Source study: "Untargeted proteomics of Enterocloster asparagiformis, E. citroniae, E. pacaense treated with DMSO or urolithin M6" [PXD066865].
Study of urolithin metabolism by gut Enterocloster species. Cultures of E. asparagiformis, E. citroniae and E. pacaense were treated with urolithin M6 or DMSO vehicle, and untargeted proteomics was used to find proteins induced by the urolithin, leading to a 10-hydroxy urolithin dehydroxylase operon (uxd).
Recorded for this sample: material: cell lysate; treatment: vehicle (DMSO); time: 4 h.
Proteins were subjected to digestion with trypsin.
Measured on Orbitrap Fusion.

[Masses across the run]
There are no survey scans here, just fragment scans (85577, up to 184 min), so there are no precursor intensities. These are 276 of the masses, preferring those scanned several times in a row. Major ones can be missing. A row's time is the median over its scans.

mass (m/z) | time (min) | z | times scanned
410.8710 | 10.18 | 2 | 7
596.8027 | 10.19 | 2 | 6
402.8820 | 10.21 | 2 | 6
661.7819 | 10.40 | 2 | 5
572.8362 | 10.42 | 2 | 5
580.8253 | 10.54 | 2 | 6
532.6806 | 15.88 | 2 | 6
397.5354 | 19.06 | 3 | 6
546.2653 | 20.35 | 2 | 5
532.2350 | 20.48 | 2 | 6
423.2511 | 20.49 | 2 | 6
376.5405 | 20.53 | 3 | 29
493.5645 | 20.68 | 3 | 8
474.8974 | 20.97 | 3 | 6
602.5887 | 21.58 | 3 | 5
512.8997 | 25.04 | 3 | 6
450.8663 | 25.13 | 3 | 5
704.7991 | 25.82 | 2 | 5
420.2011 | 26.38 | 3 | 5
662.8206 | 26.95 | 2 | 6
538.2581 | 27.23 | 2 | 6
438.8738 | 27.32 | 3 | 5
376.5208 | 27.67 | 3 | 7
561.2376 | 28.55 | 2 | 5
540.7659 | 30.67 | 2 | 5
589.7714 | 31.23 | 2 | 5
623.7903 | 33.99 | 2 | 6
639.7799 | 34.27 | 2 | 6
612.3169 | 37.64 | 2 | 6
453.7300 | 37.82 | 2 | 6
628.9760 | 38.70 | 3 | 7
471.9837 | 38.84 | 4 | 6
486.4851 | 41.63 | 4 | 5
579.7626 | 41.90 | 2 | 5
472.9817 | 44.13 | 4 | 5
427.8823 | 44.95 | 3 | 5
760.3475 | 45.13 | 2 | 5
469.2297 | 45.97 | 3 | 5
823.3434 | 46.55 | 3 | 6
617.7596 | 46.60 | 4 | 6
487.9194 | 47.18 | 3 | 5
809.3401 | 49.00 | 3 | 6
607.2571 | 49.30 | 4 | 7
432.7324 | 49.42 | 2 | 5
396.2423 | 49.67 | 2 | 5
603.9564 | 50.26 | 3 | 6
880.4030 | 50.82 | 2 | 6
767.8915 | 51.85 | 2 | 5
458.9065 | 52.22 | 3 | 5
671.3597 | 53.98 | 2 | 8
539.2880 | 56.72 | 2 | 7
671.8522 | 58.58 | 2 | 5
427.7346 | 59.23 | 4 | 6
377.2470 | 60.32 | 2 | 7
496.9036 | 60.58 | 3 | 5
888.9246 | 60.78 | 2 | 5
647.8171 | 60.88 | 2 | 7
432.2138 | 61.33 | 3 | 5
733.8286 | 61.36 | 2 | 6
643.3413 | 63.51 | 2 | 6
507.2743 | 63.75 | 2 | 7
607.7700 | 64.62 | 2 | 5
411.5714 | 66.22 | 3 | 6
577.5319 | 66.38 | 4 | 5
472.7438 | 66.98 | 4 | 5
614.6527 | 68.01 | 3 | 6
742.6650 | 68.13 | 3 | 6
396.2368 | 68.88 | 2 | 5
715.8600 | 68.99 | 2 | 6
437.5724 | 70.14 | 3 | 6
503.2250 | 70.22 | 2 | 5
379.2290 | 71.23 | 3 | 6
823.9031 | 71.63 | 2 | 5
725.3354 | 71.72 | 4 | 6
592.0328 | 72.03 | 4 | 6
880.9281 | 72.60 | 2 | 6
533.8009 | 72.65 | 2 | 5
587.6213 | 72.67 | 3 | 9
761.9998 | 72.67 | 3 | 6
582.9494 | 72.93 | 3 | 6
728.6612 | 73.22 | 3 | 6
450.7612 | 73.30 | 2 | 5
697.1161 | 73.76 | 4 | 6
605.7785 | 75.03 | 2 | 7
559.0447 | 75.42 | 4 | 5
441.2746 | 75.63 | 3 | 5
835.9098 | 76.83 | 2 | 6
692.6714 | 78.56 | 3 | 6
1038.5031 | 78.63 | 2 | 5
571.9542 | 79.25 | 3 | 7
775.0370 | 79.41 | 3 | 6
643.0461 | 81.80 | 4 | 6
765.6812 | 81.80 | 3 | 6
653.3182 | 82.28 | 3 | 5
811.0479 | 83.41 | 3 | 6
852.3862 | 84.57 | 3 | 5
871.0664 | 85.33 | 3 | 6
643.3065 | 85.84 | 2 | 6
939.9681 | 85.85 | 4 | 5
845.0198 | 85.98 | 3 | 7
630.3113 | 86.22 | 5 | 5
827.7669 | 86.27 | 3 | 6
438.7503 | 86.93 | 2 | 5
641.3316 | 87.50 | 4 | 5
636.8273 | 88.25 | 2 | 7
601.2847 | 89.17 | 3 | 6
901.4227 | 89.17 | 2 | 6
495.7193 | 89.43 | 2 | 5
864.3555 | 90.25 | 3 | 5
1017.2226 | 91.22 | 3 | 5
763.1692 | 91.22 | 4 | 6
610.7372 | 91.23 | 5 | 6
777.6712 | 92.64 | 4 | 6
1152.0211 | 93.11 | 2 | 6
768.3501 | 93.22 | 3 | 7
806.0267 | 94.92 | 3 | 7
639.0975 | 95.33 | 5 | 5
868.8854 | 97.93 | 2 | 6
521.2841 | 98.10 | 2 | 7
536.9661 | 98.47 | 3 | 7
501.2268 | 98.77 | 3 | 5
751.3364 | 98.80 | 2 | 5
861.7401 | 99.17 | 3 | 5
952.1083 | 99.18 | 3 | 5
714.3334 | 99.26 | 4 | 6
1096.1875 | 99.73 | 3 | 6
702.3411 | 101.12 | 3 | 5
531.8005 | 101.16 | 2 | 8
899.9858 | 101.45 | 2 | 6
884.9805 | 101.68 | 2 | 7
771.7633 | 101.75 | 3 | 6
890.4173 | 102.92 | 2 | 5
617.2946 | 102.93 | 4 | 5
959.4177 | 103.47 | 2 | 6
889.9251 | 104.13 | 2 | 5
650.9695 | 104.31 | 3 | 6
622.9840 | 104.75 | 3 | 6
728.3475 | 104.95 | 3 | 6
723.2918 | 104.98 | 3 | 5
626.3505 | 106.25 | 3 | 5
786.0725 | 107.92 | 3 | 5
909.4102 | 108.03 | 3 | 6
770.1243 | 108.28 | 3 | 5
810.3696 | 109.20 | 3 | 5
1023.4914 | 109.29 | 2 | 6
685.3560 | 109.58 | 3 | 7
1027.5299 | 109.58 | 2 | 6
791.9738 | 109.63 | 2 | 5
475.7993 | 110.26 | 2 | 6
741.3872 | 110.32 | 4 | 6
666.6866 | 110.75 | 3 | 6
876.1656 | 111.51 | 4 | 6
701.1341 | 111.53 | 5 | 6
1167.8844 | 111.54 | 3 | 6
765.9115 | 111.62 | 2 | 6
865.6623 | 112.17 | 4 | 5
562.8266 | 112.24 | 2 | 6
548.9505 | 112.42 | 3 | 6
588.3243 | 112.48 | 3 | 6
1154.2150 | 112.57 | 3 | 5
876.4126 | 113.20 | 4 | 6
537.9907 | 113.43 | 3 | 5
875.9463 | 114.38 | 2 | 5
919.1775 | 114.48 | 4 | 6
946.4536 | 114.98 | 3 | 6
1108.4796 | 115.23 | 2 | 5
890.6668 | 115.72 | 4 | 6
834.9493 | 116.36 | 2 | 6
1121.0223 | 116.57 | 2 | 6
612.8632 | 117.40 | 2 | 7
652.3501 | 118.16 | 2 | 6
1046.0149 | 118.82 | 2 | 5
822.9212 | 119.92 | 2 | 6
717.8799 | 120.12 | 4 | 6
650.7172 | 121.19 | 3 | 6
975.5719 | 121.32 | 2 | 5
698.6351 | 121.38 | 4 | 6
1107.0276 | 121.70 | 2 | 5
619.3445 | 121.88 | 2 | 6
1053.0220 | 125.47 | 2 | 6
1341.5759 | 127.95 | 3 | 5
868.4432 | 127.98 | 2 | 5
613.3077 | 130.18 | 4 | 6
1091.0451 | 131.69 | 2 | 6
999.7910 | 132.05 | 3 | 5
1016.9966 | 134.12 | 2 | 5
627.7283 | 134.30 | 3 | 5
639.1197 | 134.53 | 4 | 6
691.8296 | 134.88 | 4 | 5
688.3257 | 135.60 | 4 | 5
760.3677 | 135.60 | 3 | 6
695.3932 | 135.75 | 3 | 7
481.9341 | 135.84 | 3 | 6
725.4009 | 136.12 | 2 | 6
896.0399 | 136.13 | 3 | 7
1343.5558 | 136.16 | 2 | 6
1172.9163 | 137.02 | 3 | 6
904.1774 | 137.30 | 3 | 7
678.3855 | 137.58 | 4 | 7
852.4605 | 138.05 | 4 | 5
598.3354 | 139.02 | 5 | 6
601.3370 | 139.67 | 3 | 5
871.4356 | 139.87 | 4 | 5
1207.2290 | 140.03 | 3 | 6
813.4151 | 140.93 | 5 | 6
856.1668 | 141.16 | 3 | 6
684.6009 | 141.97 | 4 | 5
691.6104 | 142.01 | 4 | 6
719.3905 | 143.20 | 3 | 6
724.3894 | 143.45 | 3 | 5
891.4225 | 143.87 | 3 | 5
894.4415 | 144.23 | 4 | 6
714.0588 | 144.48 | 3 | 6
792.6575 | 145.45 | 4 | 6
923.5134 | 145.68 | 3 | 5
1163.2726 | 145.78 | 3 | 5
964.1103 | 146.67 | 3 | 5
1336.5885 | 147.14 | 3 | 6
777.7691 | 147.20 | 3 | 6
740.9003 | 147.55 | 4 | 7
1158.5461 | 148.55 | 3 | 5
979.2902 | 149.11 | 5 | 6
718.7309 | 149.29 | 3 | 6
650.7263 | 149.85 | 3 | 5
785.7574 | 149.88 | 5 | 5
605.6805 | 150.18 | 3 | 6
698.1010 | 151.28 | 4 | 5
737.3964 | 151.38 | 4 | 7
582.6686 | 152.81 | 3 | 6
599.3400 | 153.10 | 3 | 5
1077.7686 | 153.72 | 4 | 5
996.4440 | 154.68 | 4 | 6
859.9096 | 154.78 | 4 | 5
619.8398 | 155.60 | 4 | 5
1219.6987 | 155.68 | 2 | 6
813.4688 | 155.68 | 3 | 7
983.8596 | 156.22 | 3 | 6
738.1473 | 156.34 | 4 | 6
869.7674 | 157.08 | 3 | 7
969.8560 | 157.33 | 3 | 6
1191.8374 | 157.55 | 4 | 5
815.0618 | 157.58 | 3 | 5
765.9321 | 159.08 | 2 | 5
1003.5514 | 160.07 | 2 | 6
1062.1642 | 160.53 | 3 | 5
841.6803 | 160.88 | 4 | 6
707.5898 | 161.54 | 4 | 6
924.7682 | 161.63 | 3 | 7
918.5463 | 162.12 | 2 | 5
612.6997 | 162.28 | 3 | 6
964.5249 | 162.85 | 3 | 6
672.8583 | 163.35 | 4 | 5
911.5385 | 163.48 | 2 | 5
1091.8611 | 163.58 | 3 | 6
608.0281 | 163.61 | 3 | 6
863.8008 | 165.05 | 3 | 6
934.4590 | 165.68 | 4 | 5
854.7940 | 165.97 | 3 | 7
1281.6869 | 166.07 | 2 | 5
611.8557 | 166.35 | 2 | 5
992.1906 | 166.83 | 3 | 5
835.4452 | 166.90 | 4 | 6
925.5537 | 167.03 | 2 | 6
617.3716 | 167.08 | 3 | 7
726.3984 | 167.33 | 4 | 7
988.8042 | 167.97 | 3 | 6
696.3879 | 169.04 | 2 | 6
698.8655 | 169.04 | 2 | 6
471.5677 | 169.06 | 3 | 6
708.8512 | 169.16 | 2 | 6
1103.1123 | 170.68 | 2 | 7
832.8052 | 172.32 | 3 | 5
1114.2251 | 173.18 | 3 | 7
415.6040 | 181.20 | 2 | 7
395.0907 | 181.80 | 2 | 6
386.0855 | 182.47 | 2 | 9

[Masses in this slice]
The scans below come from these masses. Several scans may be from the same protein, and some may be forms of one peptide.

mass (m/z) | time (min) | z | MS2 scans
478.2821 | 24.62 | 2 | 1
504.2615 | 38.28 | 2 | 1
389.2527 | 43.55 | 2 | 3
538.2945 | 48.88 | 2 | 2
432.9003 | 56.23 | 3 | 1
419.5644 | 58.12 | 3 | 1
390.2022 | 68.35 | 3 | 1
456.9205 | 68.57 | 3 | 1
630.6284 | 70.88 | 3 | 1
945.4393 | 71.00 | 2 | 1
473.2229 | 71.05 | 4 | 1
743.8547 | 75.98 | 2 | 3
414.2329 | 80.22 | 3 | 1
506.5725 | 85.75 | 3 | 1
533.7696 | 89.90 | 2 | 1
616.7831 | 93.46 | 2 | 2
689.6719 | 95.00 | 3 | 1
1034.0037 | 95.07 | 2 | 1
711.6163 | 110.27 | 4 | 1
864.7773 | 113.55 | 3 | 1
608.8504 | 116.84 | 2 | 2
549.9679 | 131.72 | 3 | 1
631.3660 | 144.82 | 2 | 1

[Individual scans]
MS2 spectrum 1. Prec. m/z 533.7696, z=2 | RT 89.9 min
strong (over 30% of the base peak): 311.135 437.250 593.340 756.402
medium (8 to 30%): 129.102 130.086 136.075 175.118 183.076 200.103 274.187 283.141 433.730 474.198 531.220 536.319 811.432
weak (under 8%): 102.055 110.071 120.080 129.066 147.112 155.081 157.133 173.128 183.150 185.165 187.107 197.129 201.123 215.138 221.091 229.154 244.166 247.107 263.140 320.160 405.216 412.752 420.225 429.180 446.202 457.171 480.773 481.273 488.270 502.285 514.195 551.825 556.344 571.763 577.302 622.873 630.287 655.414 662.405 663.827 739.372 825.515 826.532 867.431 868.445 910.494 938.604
Interpreted peaks: {"y1": 175.12, "y2": 274.19, "y3": 437.25, "y4": 536.32, "y5": 593.34, "y6": 756.40, "b2": 183.08, "b3": 311.14, "b4": 474.20, "b5": 531.22, "b6": 630.29, "y3-NH3": 420.23, "y6-NH3": 739.37, "y7-NH3": 867.43, "b4-NH3": 457.17, "b5-NH3": 514.20, "a2": 155.08, "a3": 283.14, "a4": 446.20, "AQ internal": 200.10, "YG internal": 221.09, "VY internal": 263.14, "YGV internal": 320.16, "imm Y": 136.08}
Putative IDs: {"[-17.0265]-QAQYGVYVR": "near certain, 99%"}

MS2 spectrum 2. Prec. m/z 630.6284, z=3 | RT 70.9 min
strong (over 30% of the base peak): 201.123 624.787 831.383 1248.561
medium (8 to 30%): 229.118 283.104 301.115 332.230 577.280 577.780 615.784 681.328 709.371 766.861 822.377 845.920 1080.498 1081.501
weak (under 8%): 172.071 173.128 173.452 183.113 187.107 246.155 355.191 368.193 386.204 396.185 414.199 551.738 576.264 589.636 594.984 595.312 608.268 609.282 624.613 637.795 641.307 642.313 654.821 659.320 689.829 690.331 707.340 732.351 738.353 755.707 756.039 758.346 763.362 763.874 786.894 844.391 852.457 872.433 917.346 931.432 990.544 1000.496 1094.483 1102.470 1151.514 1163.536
Interpreted peaks: {"y3": 332.23, "y5": 608.27, "y6": 707.34, "y7": 844.39, "y8": 931.43, "y9": 1094.48, "y10": 1151.51, "y10++": 576.26, "y11": 1248.56, "y11++": 624.79, "y12++": 681.33, "y13++": 738.35, "y14++": 766.86, "y15++": 831.38, "b2": 229.12, "b6": 642.31, "y11-H2O++": 615.78, "y14-NH3++": 758.35, "y15-H2O++": 822.38, "a2": 201.12, "GN internal": 172.07, "EGN-H2O internal": 283.10, "EGN internal": 301.12, "IEGN internal": 414.20, "PGYSHV internal": 641.31}
Putative IDs: {"DIEGNLPGYSHVC[+58.0055]DGKK": "very likely, 90%"}

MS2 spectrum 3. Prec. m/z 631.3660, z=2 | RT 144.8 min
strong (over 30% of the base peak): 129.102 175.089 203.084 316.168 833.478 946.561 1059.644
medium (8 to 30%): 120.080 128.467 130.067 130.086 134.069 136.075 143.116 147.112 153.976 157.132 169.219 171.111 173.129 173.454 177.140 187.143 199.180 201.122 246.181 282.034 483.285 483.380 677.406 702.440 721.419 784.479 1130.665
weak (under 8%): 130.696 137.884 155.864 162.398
Interpreted peaks: {"y1": 147.11, "y2": 246.18, "y6": 702.44, "y7": 833.48, "y8": 946.56, "y9": 1059.64, "b2": 203.08, "b3": 316.17, "y1-H2O": 129.10, "y1-NH3": 130.09, "a2": 175.09}
Putative IDs: {"MALIMTLLEVK": "near certain, 99%"}

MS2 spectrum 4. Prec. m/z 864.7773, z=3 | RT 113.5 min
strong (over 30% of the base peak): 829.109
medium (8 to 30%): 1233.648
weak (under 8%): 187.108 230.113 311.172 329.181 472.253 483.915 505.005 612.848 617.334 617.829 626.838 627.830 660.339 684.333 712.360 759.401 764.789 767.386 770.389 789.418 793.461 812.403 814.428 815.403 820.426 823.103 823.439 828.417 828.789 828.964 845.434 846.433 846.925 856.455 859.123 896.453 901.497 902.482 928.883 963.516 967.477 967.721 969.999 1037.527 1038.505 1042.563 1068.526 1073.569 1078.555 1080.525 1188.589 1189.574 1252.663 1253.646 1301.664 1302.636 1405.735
Interpreted peaks: none
Putative IDs: no peptide assigned

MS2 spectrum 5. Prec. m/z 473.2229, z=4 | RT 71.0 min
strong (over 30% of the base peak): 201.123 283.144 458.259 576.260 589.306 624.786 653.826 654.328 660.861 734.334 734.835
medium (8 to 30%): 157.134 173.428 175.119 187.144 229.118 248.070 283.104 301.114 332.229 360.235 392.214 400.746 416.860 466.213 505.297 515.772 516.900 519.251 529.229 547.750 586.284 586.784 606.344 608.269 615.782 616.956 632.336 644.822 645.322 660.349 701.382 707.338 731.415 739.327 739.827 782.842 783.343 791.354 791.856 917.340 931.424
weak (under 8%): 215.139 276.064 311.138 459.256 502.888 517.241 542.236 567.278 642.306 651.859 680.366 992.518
Same neutral mass as scan 2, at another charge and at about the same time. Shared peaks include that scan's b2, b6, y3, y5, y6, y8, y10++ and y11++.
Interpreted peaks: {"y3": 332.23, "y5": 608.27, "y6": 707.34, "y8": 931.42, "y8++": 466.21, "y9++": 547.75, "y10++": 576.26, "y11++": 624.79, "y11+++": 416.86, "b2": 229.12, "b5": 529.23, "b6": 642.31, "y11-H2O++": 615.78, "a2": 201.12, "EGN-H2O internal": 283.10, "EGN internal": 301.11, "PGYSH internal": 542.24}
Putative IDs: {"DIEGNLPGYSHVC[+58.0055]DGKK": "very likely, 90%"}

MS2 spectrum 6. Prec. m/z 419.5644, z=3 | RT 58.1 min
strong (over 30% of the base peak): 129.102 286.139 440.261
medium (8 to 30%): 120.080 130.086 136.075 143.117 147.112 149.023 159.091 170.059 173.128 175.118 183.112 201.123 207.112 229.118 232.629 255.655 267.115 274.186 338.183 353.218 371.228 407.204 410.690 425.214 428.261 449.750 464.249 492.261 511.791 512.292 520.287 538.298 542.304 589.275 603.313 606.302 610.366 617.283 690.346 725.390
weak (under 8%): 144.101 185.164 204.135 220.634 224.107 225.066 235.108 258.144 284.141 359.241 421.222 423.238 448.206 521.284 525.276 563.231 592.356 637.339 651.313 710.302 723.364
Interpreted peaks: {"y1": 175.12, "y2": 274.19, "y3": 421.22, "y4": 492.26, "y5": 606.30, "b2": 201.12, "b3": 338.18, "b4": 425.21, "b5": 538.30, "y4-CH4SO": 428.26, "y5-CH4SO": 542.30, "y5-NH3": 589.28, "b2-H2O": 183.11, "b4-H2O": 407.20, "b5-H2O": 520.29, "a2": 173.13}
Putative IDs: {"TVHSLINAM[+15.9949]VR": "near certain, 99%"}

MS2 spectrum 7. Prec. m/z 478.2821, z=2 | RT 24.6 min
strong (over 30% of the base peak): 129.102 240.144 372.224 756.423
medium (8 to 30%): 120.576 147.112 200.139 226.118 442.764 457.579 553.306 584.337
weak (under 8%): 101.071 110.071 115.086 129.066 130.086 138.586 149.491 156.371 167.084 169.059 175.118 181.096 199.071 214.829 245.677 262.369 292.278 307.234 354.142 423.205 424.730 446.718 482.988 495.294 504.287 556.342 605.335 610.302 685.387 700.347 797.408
Interpreted peaks: {"y1": 147.11, "y3": 372.22, "y5": 556.34, "y6": 685.39, "y7": 756.42, "y8++": 442.76, "b2": 200.14, "b6": 584.34, "y1-H2O": 129.10, "y1-NH3": 130.09, "imm Q": 101.07}
Putative IDs: {"AKAEAIPQK": "near certain, 99%"}

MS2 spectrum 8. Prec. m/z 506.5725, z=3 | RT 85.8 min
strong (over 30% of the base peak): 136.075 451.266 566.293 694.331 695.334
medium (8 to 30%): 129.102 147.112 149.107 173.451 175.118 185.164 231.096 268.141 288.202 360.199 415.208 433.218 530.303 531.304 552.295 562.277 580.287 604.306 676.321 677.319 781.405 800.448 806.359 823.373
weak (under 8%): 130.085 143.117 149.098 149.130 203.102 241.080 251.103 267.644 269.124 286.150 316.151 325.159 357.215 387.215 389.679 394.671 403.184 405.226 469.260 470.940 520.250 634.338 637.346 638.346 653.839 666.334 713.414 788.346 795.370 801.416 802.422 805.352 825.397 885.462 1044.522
Interpreted peaks: {"y1": 175.12, "y2": 288.20, "y3": 451.27, "y4": 566.29, "y5": 695.33, "b2": 286.15, "b3": 433.22, "b4": 580.29, "b5": 694.33, "b6": 823.37, "y5-H2O": 677.32, "b2-H2O": 268.14, "b2-NH3": 269.12, "b3-H2O": 415.21, "b4-H2O": 562.28, "b5-H2O": 676.32, "b6-H2O++": 403.18, "a3": 405.23, "a4": 552.30, "a5": 666.33, "imm Y": 136.08}
Putative IDs: {"ERFFNEEDYIR": "near certain, 99%"}

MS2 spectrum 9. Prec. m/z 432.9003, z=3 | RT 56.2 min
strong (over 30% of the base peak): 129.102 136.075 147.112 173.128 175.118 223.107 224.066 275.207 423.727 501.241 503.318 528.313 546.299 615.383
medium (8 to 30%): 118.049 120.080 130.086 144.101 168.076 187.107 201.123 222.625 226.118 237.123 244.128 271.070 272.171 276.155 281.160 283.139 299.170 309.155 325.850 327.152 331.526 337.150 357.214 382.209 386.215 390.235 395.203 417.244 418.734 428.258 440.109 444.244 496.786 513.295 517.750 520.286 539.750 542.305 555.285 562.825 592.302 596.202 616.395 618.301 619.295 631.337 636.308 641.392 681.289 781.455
Interpreted peaks: {"y1": 147.11, "y2": 275.21, "y3": 390.24, "y4": 503.32, "y5": 616.40, "y9++": 592.30, "y9+++": 395.20, "b3": 357.21, "b5": 681.29, "y1-H2O": 129.10, "y1-NH3": 130.09, "y3-NH3++": 187.11, "imm Y": 136.08}
Putative IDs: {"LKDC[+58.0055]YILDKK": "very likely, 90%"}

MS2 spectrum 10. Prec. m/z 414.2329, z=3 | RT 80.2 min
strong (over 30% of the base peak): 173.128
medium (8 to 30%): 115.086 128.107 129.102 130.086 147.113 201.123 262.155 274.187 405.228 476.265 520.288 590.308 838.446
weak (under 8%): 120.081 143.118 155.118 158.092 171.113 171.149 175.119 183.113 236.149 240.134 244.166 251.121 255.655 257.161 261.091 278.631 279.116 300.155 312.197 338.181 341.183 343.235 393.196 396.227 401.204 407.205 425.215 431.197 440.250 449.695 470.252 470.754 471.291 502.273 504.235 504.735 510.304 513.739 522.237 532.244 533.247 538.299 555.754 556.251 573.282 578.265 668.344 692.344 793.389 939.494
Relative to scan 6, the neutral mass is about 15.99 Da lighter. Shared peaks include scan 6's b2, b3, b4, b5, y1 and y2. Moved by the same mass: that scan's y3 to 405.23, y4 to 476.27, y5 to 590.31.
Interpreted peaks: {"y1": 175.12, "y2": 274.19, "y3": 405.23, "y4": 476.27, "y5": 590.31, "b2": 201.12, "b3": 338.18, "b4": 425.22, "b5": 538.30, "y1-NH3": 158.09, "y2-NH3": 257.16, "y5-NH3": 573.28, "b2-H2O": 183.11, "b4-H2O": 407.21, "b5-H2O": 520.29, "a2": 173.13, "a5": 510.30}
Putative IDs: {"TVHSLINAMVR": "near certain, 99%"}

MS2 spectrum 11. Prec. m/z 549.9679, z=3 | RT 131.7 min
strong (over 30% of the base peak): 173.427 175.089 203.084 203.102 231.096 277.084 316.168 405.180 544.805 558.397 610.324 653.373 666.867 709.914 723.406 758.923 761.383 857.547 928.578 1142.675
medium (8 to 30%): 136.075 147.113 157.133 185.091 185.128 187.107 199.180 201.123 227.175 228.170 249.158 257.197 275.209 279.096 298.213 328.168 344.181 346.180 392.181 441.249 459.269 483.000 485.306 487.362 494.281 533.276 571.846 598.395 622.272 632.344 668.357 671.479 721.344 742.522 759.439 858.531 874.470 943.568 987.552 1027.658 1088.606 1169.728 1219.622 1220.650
Compared with scan 3, the neutral mass is about 386.16 Da heavier. Shared peaks include that scan's b2 and b3. Shifted by that mass: scan 3's y1 to 533.28 (y4 here), y2 to 632.34 (y5 here), y6 to 1088.61 (y9 here).
Interpreted peaks: {"y2": 277.08, "y3": 405.18, "y4": 533.28, "y5": 632.34, "y6": 761.38, "y7": 874.47, "y8": 987.55, "y8++": 494.28, "y9": 1088.61, "y9++": 544.81, "y10++": 610.32, "y11++": 666.87, "y12++": 723.41, "y13++": 758.92, "b2": 203.08, "b3": 316.17, "a2": 175.09, "AL-CO internal": 157.13, "AL internal": 185.13, "LI-CO internal": 199.18, "LI internal": 227.18, "VK internal": 228.17, "KK internal": 257.20, "ALI internal": 298.21, "IMT-H2O internal": 328.17, "IMT internal": 346.18, "EVKK internal": 485.31}
Putative IDs: {"MALIMTLLEVKKPC[+58.0055]": "very likely, 90%"}

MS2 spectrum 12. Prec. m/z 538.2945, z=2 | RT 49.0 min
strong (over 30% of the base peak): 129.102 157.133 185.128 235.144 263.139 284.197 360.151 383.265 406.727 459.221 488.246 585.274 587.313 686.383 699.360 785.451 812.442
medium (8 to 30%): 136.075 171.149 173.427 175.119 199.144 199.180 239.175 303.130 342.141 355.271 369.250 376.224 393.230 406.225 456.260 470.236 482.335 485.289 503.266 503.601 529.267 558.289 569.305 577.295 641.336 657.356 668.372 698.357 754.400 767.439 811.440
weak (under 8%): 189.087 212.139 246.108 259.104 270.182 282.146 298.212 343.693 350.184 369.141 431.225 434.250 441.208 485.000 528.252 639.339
Interpreted peaks: none
Putative IDs: unidentified

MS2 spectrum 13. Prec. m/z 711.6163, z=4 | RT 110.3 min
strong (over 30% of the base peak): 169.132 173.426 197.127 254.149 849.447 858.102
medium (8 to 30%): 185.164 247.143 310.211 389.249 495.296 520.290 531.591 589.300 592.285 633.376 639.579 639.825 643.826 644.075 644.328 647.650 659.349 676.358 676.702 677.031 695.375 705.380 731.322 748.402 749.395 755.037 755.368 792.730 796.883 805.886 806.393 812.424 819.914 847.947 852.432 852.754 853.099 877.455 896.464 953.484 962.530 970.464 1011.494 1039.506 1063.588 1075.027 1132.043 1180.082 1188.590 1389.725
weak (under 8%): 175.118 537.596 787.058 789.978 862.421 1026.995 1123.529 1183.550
Interpreted peaks: {"y1": 175.12, "y3": 389.25, "y4": 520.29, "y5": 633.38, "y6": 748.40, "y7": 849.45, "y8": 962.53, "y9": 1063.59, "y12": 1389.73, "y12++": 695.38, "y15++": 896.46, "y17++": 953.48, "y19++": 1039.51, "y20++": 1075.03, "y21++": 1132.04, "y21+++": 755.04, "y22++": 1188.59, "y22+++": 792.73, "y24+++": 858.10, "y24++++": 643.83, "b25+++": 852.75, "y21-NH3++": 1123.53, "y22-NH3++": 1180.08, "b3-H2O": 254.15, "PV-CO internal": 169.13, "PV internal": 197.13, "IPV internal": 310.21, "PVINA internal": 495.30, "y24++++ M+1": 644.08, "y24++++ M+2": 644.33, "y21+++ M+1": 755.37}
Putative IDs: {"ASIPVINAGDGGHQHPTQTLTDLMTIR": "near certain, 99%"}

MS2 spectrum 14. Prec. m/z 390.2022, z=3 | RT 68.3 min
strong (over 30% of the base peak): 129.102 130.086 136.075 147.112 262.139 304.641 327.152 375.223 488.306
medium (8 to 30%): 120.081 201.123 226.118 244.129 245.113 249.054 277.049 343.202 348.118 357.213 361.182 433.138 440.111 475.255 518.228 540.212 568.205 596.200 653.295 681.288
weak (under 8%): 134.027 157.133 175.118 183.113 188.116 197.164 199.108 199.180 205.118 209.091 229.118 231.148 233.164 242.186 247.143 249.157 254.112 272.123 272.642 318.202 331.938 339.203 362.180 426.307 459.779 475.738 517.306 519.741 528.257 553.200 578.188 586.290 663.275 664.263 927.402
Against scan 9, this peptide measures about 128.09 Da lighter. The peaks in common include that scan's b3, b5 and y1. Shifted by that mass, divided by the ion's charge: scan 9's y3 to 262.14 (y2 here), y4 to 375.22 (y3 here), y5 to 488.31 (y4 here), y9++ to 528.26 (y8++ here).
Interpreted peaks: {"y1": 147.11, "y2": 262.14, "y3": 375.22, "y3++": 188.12, "y4": 488.31, "y8++": 528.26, "b2": 242.19, "b3": 357.21, "b4": 518.23, "b5": 681.29, "y1-H2O": 129.10, "y1-NH3": 130.09, "y2-H2O": 244.13, "y2-NH3": 245.11, "y8-NH3++": 519.74, "b3-H2O": 339.20, "b5-H2O": 663.28, "b5-NH3": 664.26, "a5": 653.30, "LD-CO internal": 201.12, "LD internal": 229.12, "DC[+58.0055]-CO internal": 249.05, "DC[+58.0055] internal": 277.05, "DC[+58.0055]Y internal": 440.11, "KDC[+58.0055]Y internal": 568.21, "imm Y": 136.08}
Putative IDs: {"LKDC[+58.0055]YILDK": "very likely, 90%"}

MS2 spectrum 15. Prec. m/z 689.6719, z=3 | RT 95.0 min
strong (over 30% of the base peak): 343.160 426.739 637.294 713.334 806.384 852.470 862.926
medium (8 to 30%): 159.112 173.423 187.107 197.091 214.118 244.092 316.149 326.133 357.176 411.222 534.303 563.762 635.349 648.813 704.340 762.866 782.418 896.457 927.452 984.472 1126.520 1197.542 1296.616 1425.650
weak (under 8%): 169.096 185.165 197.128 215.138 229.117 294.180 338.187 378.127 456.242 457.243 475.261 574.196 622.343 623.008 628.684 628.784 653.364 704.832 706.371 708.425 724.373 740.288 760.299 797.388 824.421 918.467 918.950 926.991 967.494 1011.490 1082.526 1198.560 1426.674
Interpreted peaks: {"y2": 294.18, "y3": 457.24, "y7": 852.47, "y7++": 426.74, "y8": 967.49, "y9": 1082.53, "y10": 1197.54, "y11": 1296.62, "y11++": 648.81, "y12": 1425.65, "y12++": 713.33, "y13++": 762.87, "y14++": 806.38, "y15++": 862.93, "y16++": 927.45, "y17++": 984.47, "b2": 214.12, "b3": 343.16, "b4": 456.24, "b2-NH3": 197.09, "b3-NH3": 326.13, "SV-CO internal": 159.11, "SV-H2O internal": 169.10, "SV internal": 187.11, "VE internal": 229.12, "NE internal": 244.09, "SVE internal": 316.15, "NEI internal": 357.18}
Putative IDs: {"VNEISVEVDDDPRAAYFK": "near certain, 99%"}

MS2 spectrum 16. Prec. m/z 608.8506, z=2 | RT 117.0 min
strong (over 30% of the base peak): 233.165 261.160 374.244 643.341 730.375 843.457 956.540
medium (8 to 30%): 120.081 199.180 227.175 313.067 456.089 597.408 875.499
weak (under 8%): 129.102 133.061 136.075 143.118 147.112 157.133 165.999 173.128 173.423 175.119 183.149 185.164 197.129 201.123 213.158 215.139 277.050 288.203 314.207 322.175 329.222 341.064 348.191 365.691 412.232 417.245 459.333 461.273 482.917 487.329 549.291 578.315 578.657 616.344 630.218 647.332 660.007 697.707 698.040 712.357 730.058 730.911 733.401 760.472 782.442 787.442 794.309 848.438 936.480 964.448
Interpreted peaks: {"y1": 175.12, "y2": 288.20, "y3": 417.25, "y5": 643.34, "y5++": 322.18, "y6": 730.38, "y6++": 365.69, "y7": 843.46, "y8": 956.54, "b2": 261.16, "b3": 374.24, "b4": 487.33, "y6-H2O": 712.36, "b7-H2O": 782.44, "a2": 233.17, "a4": 459.33, "IS-CO internal": 173.13, "IL-CO internal": 199.18, "IS internal": 201.12, "IL internal": 227.18, "LIS internal": 314.21, "imm F": 120.08}
Putative IDs: {"FILISPEELR": "near certain, 99%"}

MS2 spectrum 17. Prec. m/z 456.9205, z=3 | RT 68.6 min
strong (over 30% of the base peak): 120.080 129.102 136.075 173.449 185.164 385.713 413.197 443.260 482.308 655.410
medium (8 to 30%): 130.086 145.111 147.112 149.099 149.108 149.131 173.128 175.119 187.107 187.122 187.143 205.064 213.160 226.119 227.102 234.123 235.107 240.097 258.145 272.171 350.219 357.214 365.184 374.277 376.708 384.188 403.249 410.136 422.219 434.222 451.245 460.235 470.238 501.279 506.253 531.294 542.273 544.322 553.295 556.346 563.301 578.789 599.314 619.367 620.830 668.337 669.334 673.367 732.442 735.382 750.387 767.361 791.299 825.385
Interpreted peaks: {"y1": 175.12, "y2": 272.17, "y4": 482.31, "y5": 619.37, "y10++": 620.83, "b6": 750.39, "b2-H2O": 226.12, "b2-NH3": 227.10, "p-NH3+++": 451.25, "imm Y": 136.08}
Putative IDs: {"KDMYVLHPLPR": "near certain, 99%"}
Likely interfering peptide: SGIVLPGAAK (2+, m/z 456.78): y1 147.11, b3 258.15, b4 357.21, y5 443.26, y6 556.35, y7 655.41

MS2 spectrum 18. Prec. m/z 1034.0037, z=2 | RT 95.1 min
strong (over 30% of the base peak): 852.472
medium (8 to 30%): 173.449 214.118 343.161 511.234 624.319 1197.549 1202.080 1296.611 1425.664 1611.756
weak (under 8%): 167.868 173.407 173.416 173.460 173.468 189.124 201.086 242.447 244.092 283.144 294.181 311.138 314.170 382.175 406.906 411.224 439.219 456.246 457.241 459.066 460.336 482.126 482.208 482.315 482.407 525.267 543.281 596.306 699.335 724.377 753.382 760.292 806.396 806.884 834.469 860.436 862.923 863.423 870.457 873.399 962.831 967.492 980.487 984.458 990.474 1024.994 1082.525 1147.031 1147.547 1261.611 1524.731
Same neutral mass as scan 15, in a different charge state and at about the same time. Shared peaks include scan 15's y8, y9, y10, y11, y12, y14++, y15++ and y17++.
Interpreted peaks: {"y2": 294.18, "y3": 457.24, "y7": 852.47, "y8": 967.49, "y9": 1082.53, "y10": 1197.55, "y11": 1296.61, "y12": 1425.66, "y13": 1524.73, "y14": 1611.76, "y14++": 806.40, "y15++": 862.92, "y17++": 984.46, "b2": 214.12, "b3": 343.16, "b4": 456.25, "b5": 543.28, "b8": 870.46, "b4-NH3": 439.22, "b5-H2O": 525.27, "b7-H2O": 753.38, "p-H2O++": 1024.99, "NE internal": 244.09, "YF-CO internal": 283.14, "YF internal": 311.14, "AYF internal": 382.18, "y15++ M+1": 863.42}
Putative IDs: {"VNEISVEVDDDPRAAYFK": "near certain, 99%"}

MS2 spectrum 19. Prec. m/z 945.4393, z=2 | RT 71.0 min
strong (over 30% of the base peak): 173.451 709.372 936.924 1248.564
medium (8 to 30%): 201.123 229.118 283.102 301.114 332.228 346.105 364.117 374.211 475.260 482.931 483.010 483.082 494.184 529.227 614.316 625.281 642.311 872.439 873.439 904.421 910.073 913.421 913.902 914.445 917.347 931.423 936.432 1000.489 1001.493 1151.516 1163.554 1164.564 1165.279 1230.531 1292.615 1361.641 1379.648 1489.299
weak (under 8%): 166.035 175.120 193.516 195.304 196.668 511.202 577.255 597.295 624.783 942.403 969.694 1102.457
The same neutral mass as scan 2, in a different charge state and at about the same time. Shared peaks include scan 2's b2, b6, y3, y8, y10, y11 and y11++.
Interpreted peaks: {"y3": 332.23, "y8": 931.42, "y10": 1151.52, "y11": 1248.56, "y11++": 624.78, "y12": 1361.64, "b2": 229.12, "b5": 529.23, "b6": 642.31, "y8-H2O": 913.42, "b6-NH3": 625.28, "b9-NH3": 942.40, "a2": 201.12, "a6": 614.32, "p-H2O++": 936.43, "p-NH3++": 936.92, "EGN-H2O internal": 283.10, "EGN internal": 301.11}
Putative IDs: {"DIEGNLPGYSHVC[+58.0055]DGKK": "very likely, 90%"}

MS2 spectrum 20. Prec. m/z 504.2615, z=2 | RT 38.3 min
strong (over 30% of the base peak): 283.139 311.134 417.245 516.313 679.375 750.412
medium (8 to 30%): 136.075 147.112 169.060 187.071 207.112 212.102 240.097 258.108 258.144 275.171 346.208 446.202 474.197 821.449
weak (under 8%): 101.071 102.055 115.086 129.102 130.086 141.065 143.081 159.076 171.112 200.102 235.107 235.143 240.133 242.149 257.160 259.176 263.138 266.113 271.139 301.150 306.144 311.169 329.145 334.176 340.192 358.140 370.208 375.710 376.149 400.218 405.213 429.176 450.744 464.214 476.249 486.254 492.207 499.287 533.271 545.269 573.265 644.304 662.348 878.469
Interpreted peaks: {"y1": 147.11, "y2": 275.17, "y3": 346.21, "y4": 417.25, "y5": 516.31, "y6": 679.38, "y6++": 340.19, "y7": 750.41, "y7++": 375.71, "y8": 821.45, "y9": 878.47, "b2": 187.07, "b3": 258.11, "b4": 329.15, "b5": 492.21, "y1-H2O": 129.10, "y1-NH3": 130.09, "y2-H2O": 257.16, "y2-NH3": 258.14, "y4-NH3": 400.22, "y5-NH3": 499.29, "y6-NH3": 662.35, "b2-H2O": 169.06, "b3-H2O": 240.10, "b4-H2O": 311.13, "b5-H2O": 474.20, "b6-H2O": 573.27, "b7-H2O": 644.30, "a1": 102.06, "a2": 159.08, "a4": 301.15, "a5": 464.21, "AA-CO internal": 115.09, "AA internal": 143.08, "VA internal": 171.11, "AQ internal": 200.10, "AY-CO internal": 207.11, "AY internal": 235.11, "YV-CO internal": 235.14, "VAA internal": 242.15, "YV internal": 263.14, "AAQ internal": 271.14, "AAY internal": 306.14, "AYV internal": 334.18, "VAAQ internal": 370.21, "AAYV internal": 405.21, "imm Q": 101.07, "imm Y": 136.08}
Putative IDs: {"EGAAYVAAQK": "near certain, 99%"}

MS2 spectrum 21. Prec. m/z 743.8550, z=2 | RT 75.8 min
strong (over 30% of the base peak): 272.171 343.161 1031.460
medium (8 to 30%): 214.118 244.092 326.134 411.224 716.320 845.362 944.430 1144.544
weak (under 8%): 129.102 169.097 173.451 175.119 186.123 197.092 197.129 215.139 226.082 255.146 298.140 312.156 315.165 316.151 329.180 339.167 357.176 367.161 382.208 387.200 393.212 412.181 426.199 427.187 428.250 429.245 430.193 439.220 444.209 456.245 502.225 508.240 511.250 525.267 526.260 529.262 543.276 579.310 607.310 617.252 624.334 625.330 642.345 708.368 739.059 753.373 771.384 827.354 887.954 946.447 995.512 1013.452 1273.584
Compared with scan 18, the neutral mass is about 580.30 Da lighter. The peaks in common include that scan's b2, b3, b4 and b5. Shifted by that mass: that scan's y7 to 272.17 (y2 here), y8 to 387.20 (y3 here), y9 to 502.23 (y4 here), y10 to 617.25 (y5 here), y11 to 716.32 (y6 here).
Interpreted peaks: {"y1": 175.12, "y2": 272.17, "y3": 387.20, "y4": 502.23, "y5": 617.25, "y6": 716.32, "y7": 845.36, "y8": 944.43, "y9": 1031.46, "y10": 1144.54, "y11": 1273.58, "b2": 214.12, "b3": 343.16, "b4": 456.25, "b5": 543.28, "b6": 642.35, "b7": 771.38, "y2-NH3": 255.15, "y7-H2O": 827.35, "y9-H2O": 1013.45, "b2-NH3": 197.09, "b3-NH3": 326.13, "b4-NH3": 439.22, "b5-H2O": 525.27, "b6-H2O": 624.33, "b7-H2O": 753.37, "a2": 186.12, "a3": 315.17, "a4": 428.25, "NE-H2O internal": 226.08, "NE internal": 244.09, "SVE-H2O internal": 298.14, "SVE internal": 316.15, "NEI-H2O internal": 339.17, "NEI internal": 357.18, "NEIS internal": 444.21}
Putative IDs: {"VNEISVEVDDDPR": "near certain, 99%"}

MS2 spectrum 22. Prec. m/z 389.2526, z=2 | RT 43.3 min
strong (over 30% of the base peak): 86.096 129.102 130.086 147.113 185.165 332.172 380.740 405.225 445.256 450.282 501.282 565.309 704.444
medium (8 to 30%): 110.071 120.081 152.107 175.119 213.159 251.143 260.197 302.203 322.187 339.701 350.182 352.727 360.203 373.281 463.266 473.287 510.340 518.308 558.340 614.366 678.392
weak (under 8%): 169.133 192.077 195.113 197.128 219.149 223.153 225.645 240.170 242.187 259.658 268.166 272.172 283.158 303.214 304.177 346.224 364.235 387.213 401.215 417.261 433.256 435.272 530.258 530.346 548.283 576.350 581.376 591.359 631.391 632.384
Interpreted peaks: none
Putative IDs: no peptide assigned

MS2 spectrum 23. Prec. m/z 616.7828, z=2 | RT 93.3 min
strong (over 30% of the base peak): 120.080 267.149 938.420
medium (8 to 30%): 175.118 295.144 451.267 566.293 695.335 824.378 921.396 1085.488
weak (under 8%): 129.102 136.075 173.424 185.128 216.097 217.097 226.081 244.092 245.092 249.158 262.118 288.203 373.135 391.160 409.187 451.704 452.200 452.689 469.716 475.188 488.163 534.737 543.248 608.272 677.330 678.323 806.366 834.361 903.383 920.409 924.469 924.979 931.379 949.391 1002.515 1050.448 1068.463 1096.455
Relative to scan 8, the neutral mass is about 285.14 Da lighter. Recurring here: scan 8's y1, y2, y3, y4 and y5. Shifted by that mass: that scan's b4 to 295.14 (b2 here), b5 to 409.19 (b3 here).
Interpreted peaks: {"y1": 175.12, "y2": 288.20, "y3": 451.27, "y4": 566.29, "y5": 695.34, "y6": 824.38, "y7": 938.42, "y7++": 469.72, "y8": 1085.49, "y8++": 543.25, "b2": 295.14, "b3": 409.19, "y5-H2O": 677.33, "y6-H2O": 806.37, "y7-H2O": 920.41, "y7-NH3": 921.40, "y8-NH3": 1068.46, "y8-NH3++": 534.74, "a2": 267.15, "p-NH3++": 608.27, "NE-CO internal": 216.10, "NE-H2O internal": 226.08, "NE internal": 244.09, "FN internal": 262.12, "NEE internal": 373.14, "FNE internal": 391.16, "NEED internal": 488.16, "imm F": 120.08, "imm Y": 136.08}
Putative IDs: {"FFNEEDYIR": "near certain, 99%"}

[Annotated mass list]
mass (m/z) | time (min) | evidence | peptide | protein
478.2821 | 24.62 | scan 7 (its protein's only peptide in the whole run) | AKAEAIPQK | rnz (rests on one peptide)
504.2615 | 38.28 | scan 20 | EGAAYVAAQK | pyrB
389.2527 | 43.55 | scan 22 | unknown | -
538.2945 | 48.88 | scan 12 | unknown | -
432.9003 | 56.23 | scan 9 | LKDC[+58.0055]YILDKK | pyrB
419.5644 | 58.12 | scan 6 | TVHSLINAM[+15.9949]VR | pyrB
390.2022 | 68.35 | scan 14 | LKDC[+58.0055]YILDK | pyrB
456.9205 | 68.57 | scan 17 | KDMYVLHPLPR | pyrB
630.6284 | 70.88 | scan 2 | DIEGNLPGYSHVC[+58.0055]DGKK | pyrB
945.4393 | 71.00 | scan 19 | DIEGNLPGYSHVC[+58.0055]DGKK | pyrB
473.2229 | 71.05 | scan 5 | DIEGNLPGYSHVC[+58.0055]DGKK | pyrB
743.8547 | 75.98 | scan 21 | VNEISVEVDDDPR | pyrB
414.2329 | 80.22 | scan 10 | TVHSLINAMVR | pyrB
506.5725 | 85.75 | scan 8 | ERFFNEEDYIR | pyrB
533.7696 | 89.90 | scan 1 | [-17.0265]-QAQYGVYVR | pyrB
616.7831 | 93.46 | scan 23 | FFNEEDYIR | pyrB
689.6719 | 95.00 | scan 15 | VNEISVEVDDDPRAAYFK | pyrB
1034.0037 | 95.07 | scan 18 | VNEISVEVDDDPRAAYFK | pyrB
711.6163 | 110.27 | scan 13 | ASIPVINAGDGGHQHPTQTLTDLMTIR | pyrB
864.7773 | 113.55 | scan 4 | unknown | -
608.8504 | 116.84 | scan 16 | FILISPEELR | pyrB
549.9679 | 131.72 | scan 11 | MALIMTLLEVKKPC[+58.0055] | pyrB
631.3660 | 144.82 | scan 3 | MALIMTLLEVK | pyrB

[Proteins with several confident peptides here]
- Scans 1, 2, 3, 5, 6, 8, 9, 10, 11, 13, 14, 15, 16, 17, 18, 19, 20, 21 and 23: 15 peptides of Aspartate carbamoyltransferase (pyrB, C0D9D2, [Clostridium] asparagiforme). These scans cover residues 24-40, 105-141, 163-173, 179-188, 229-249 and 256-307 of its 307 residues.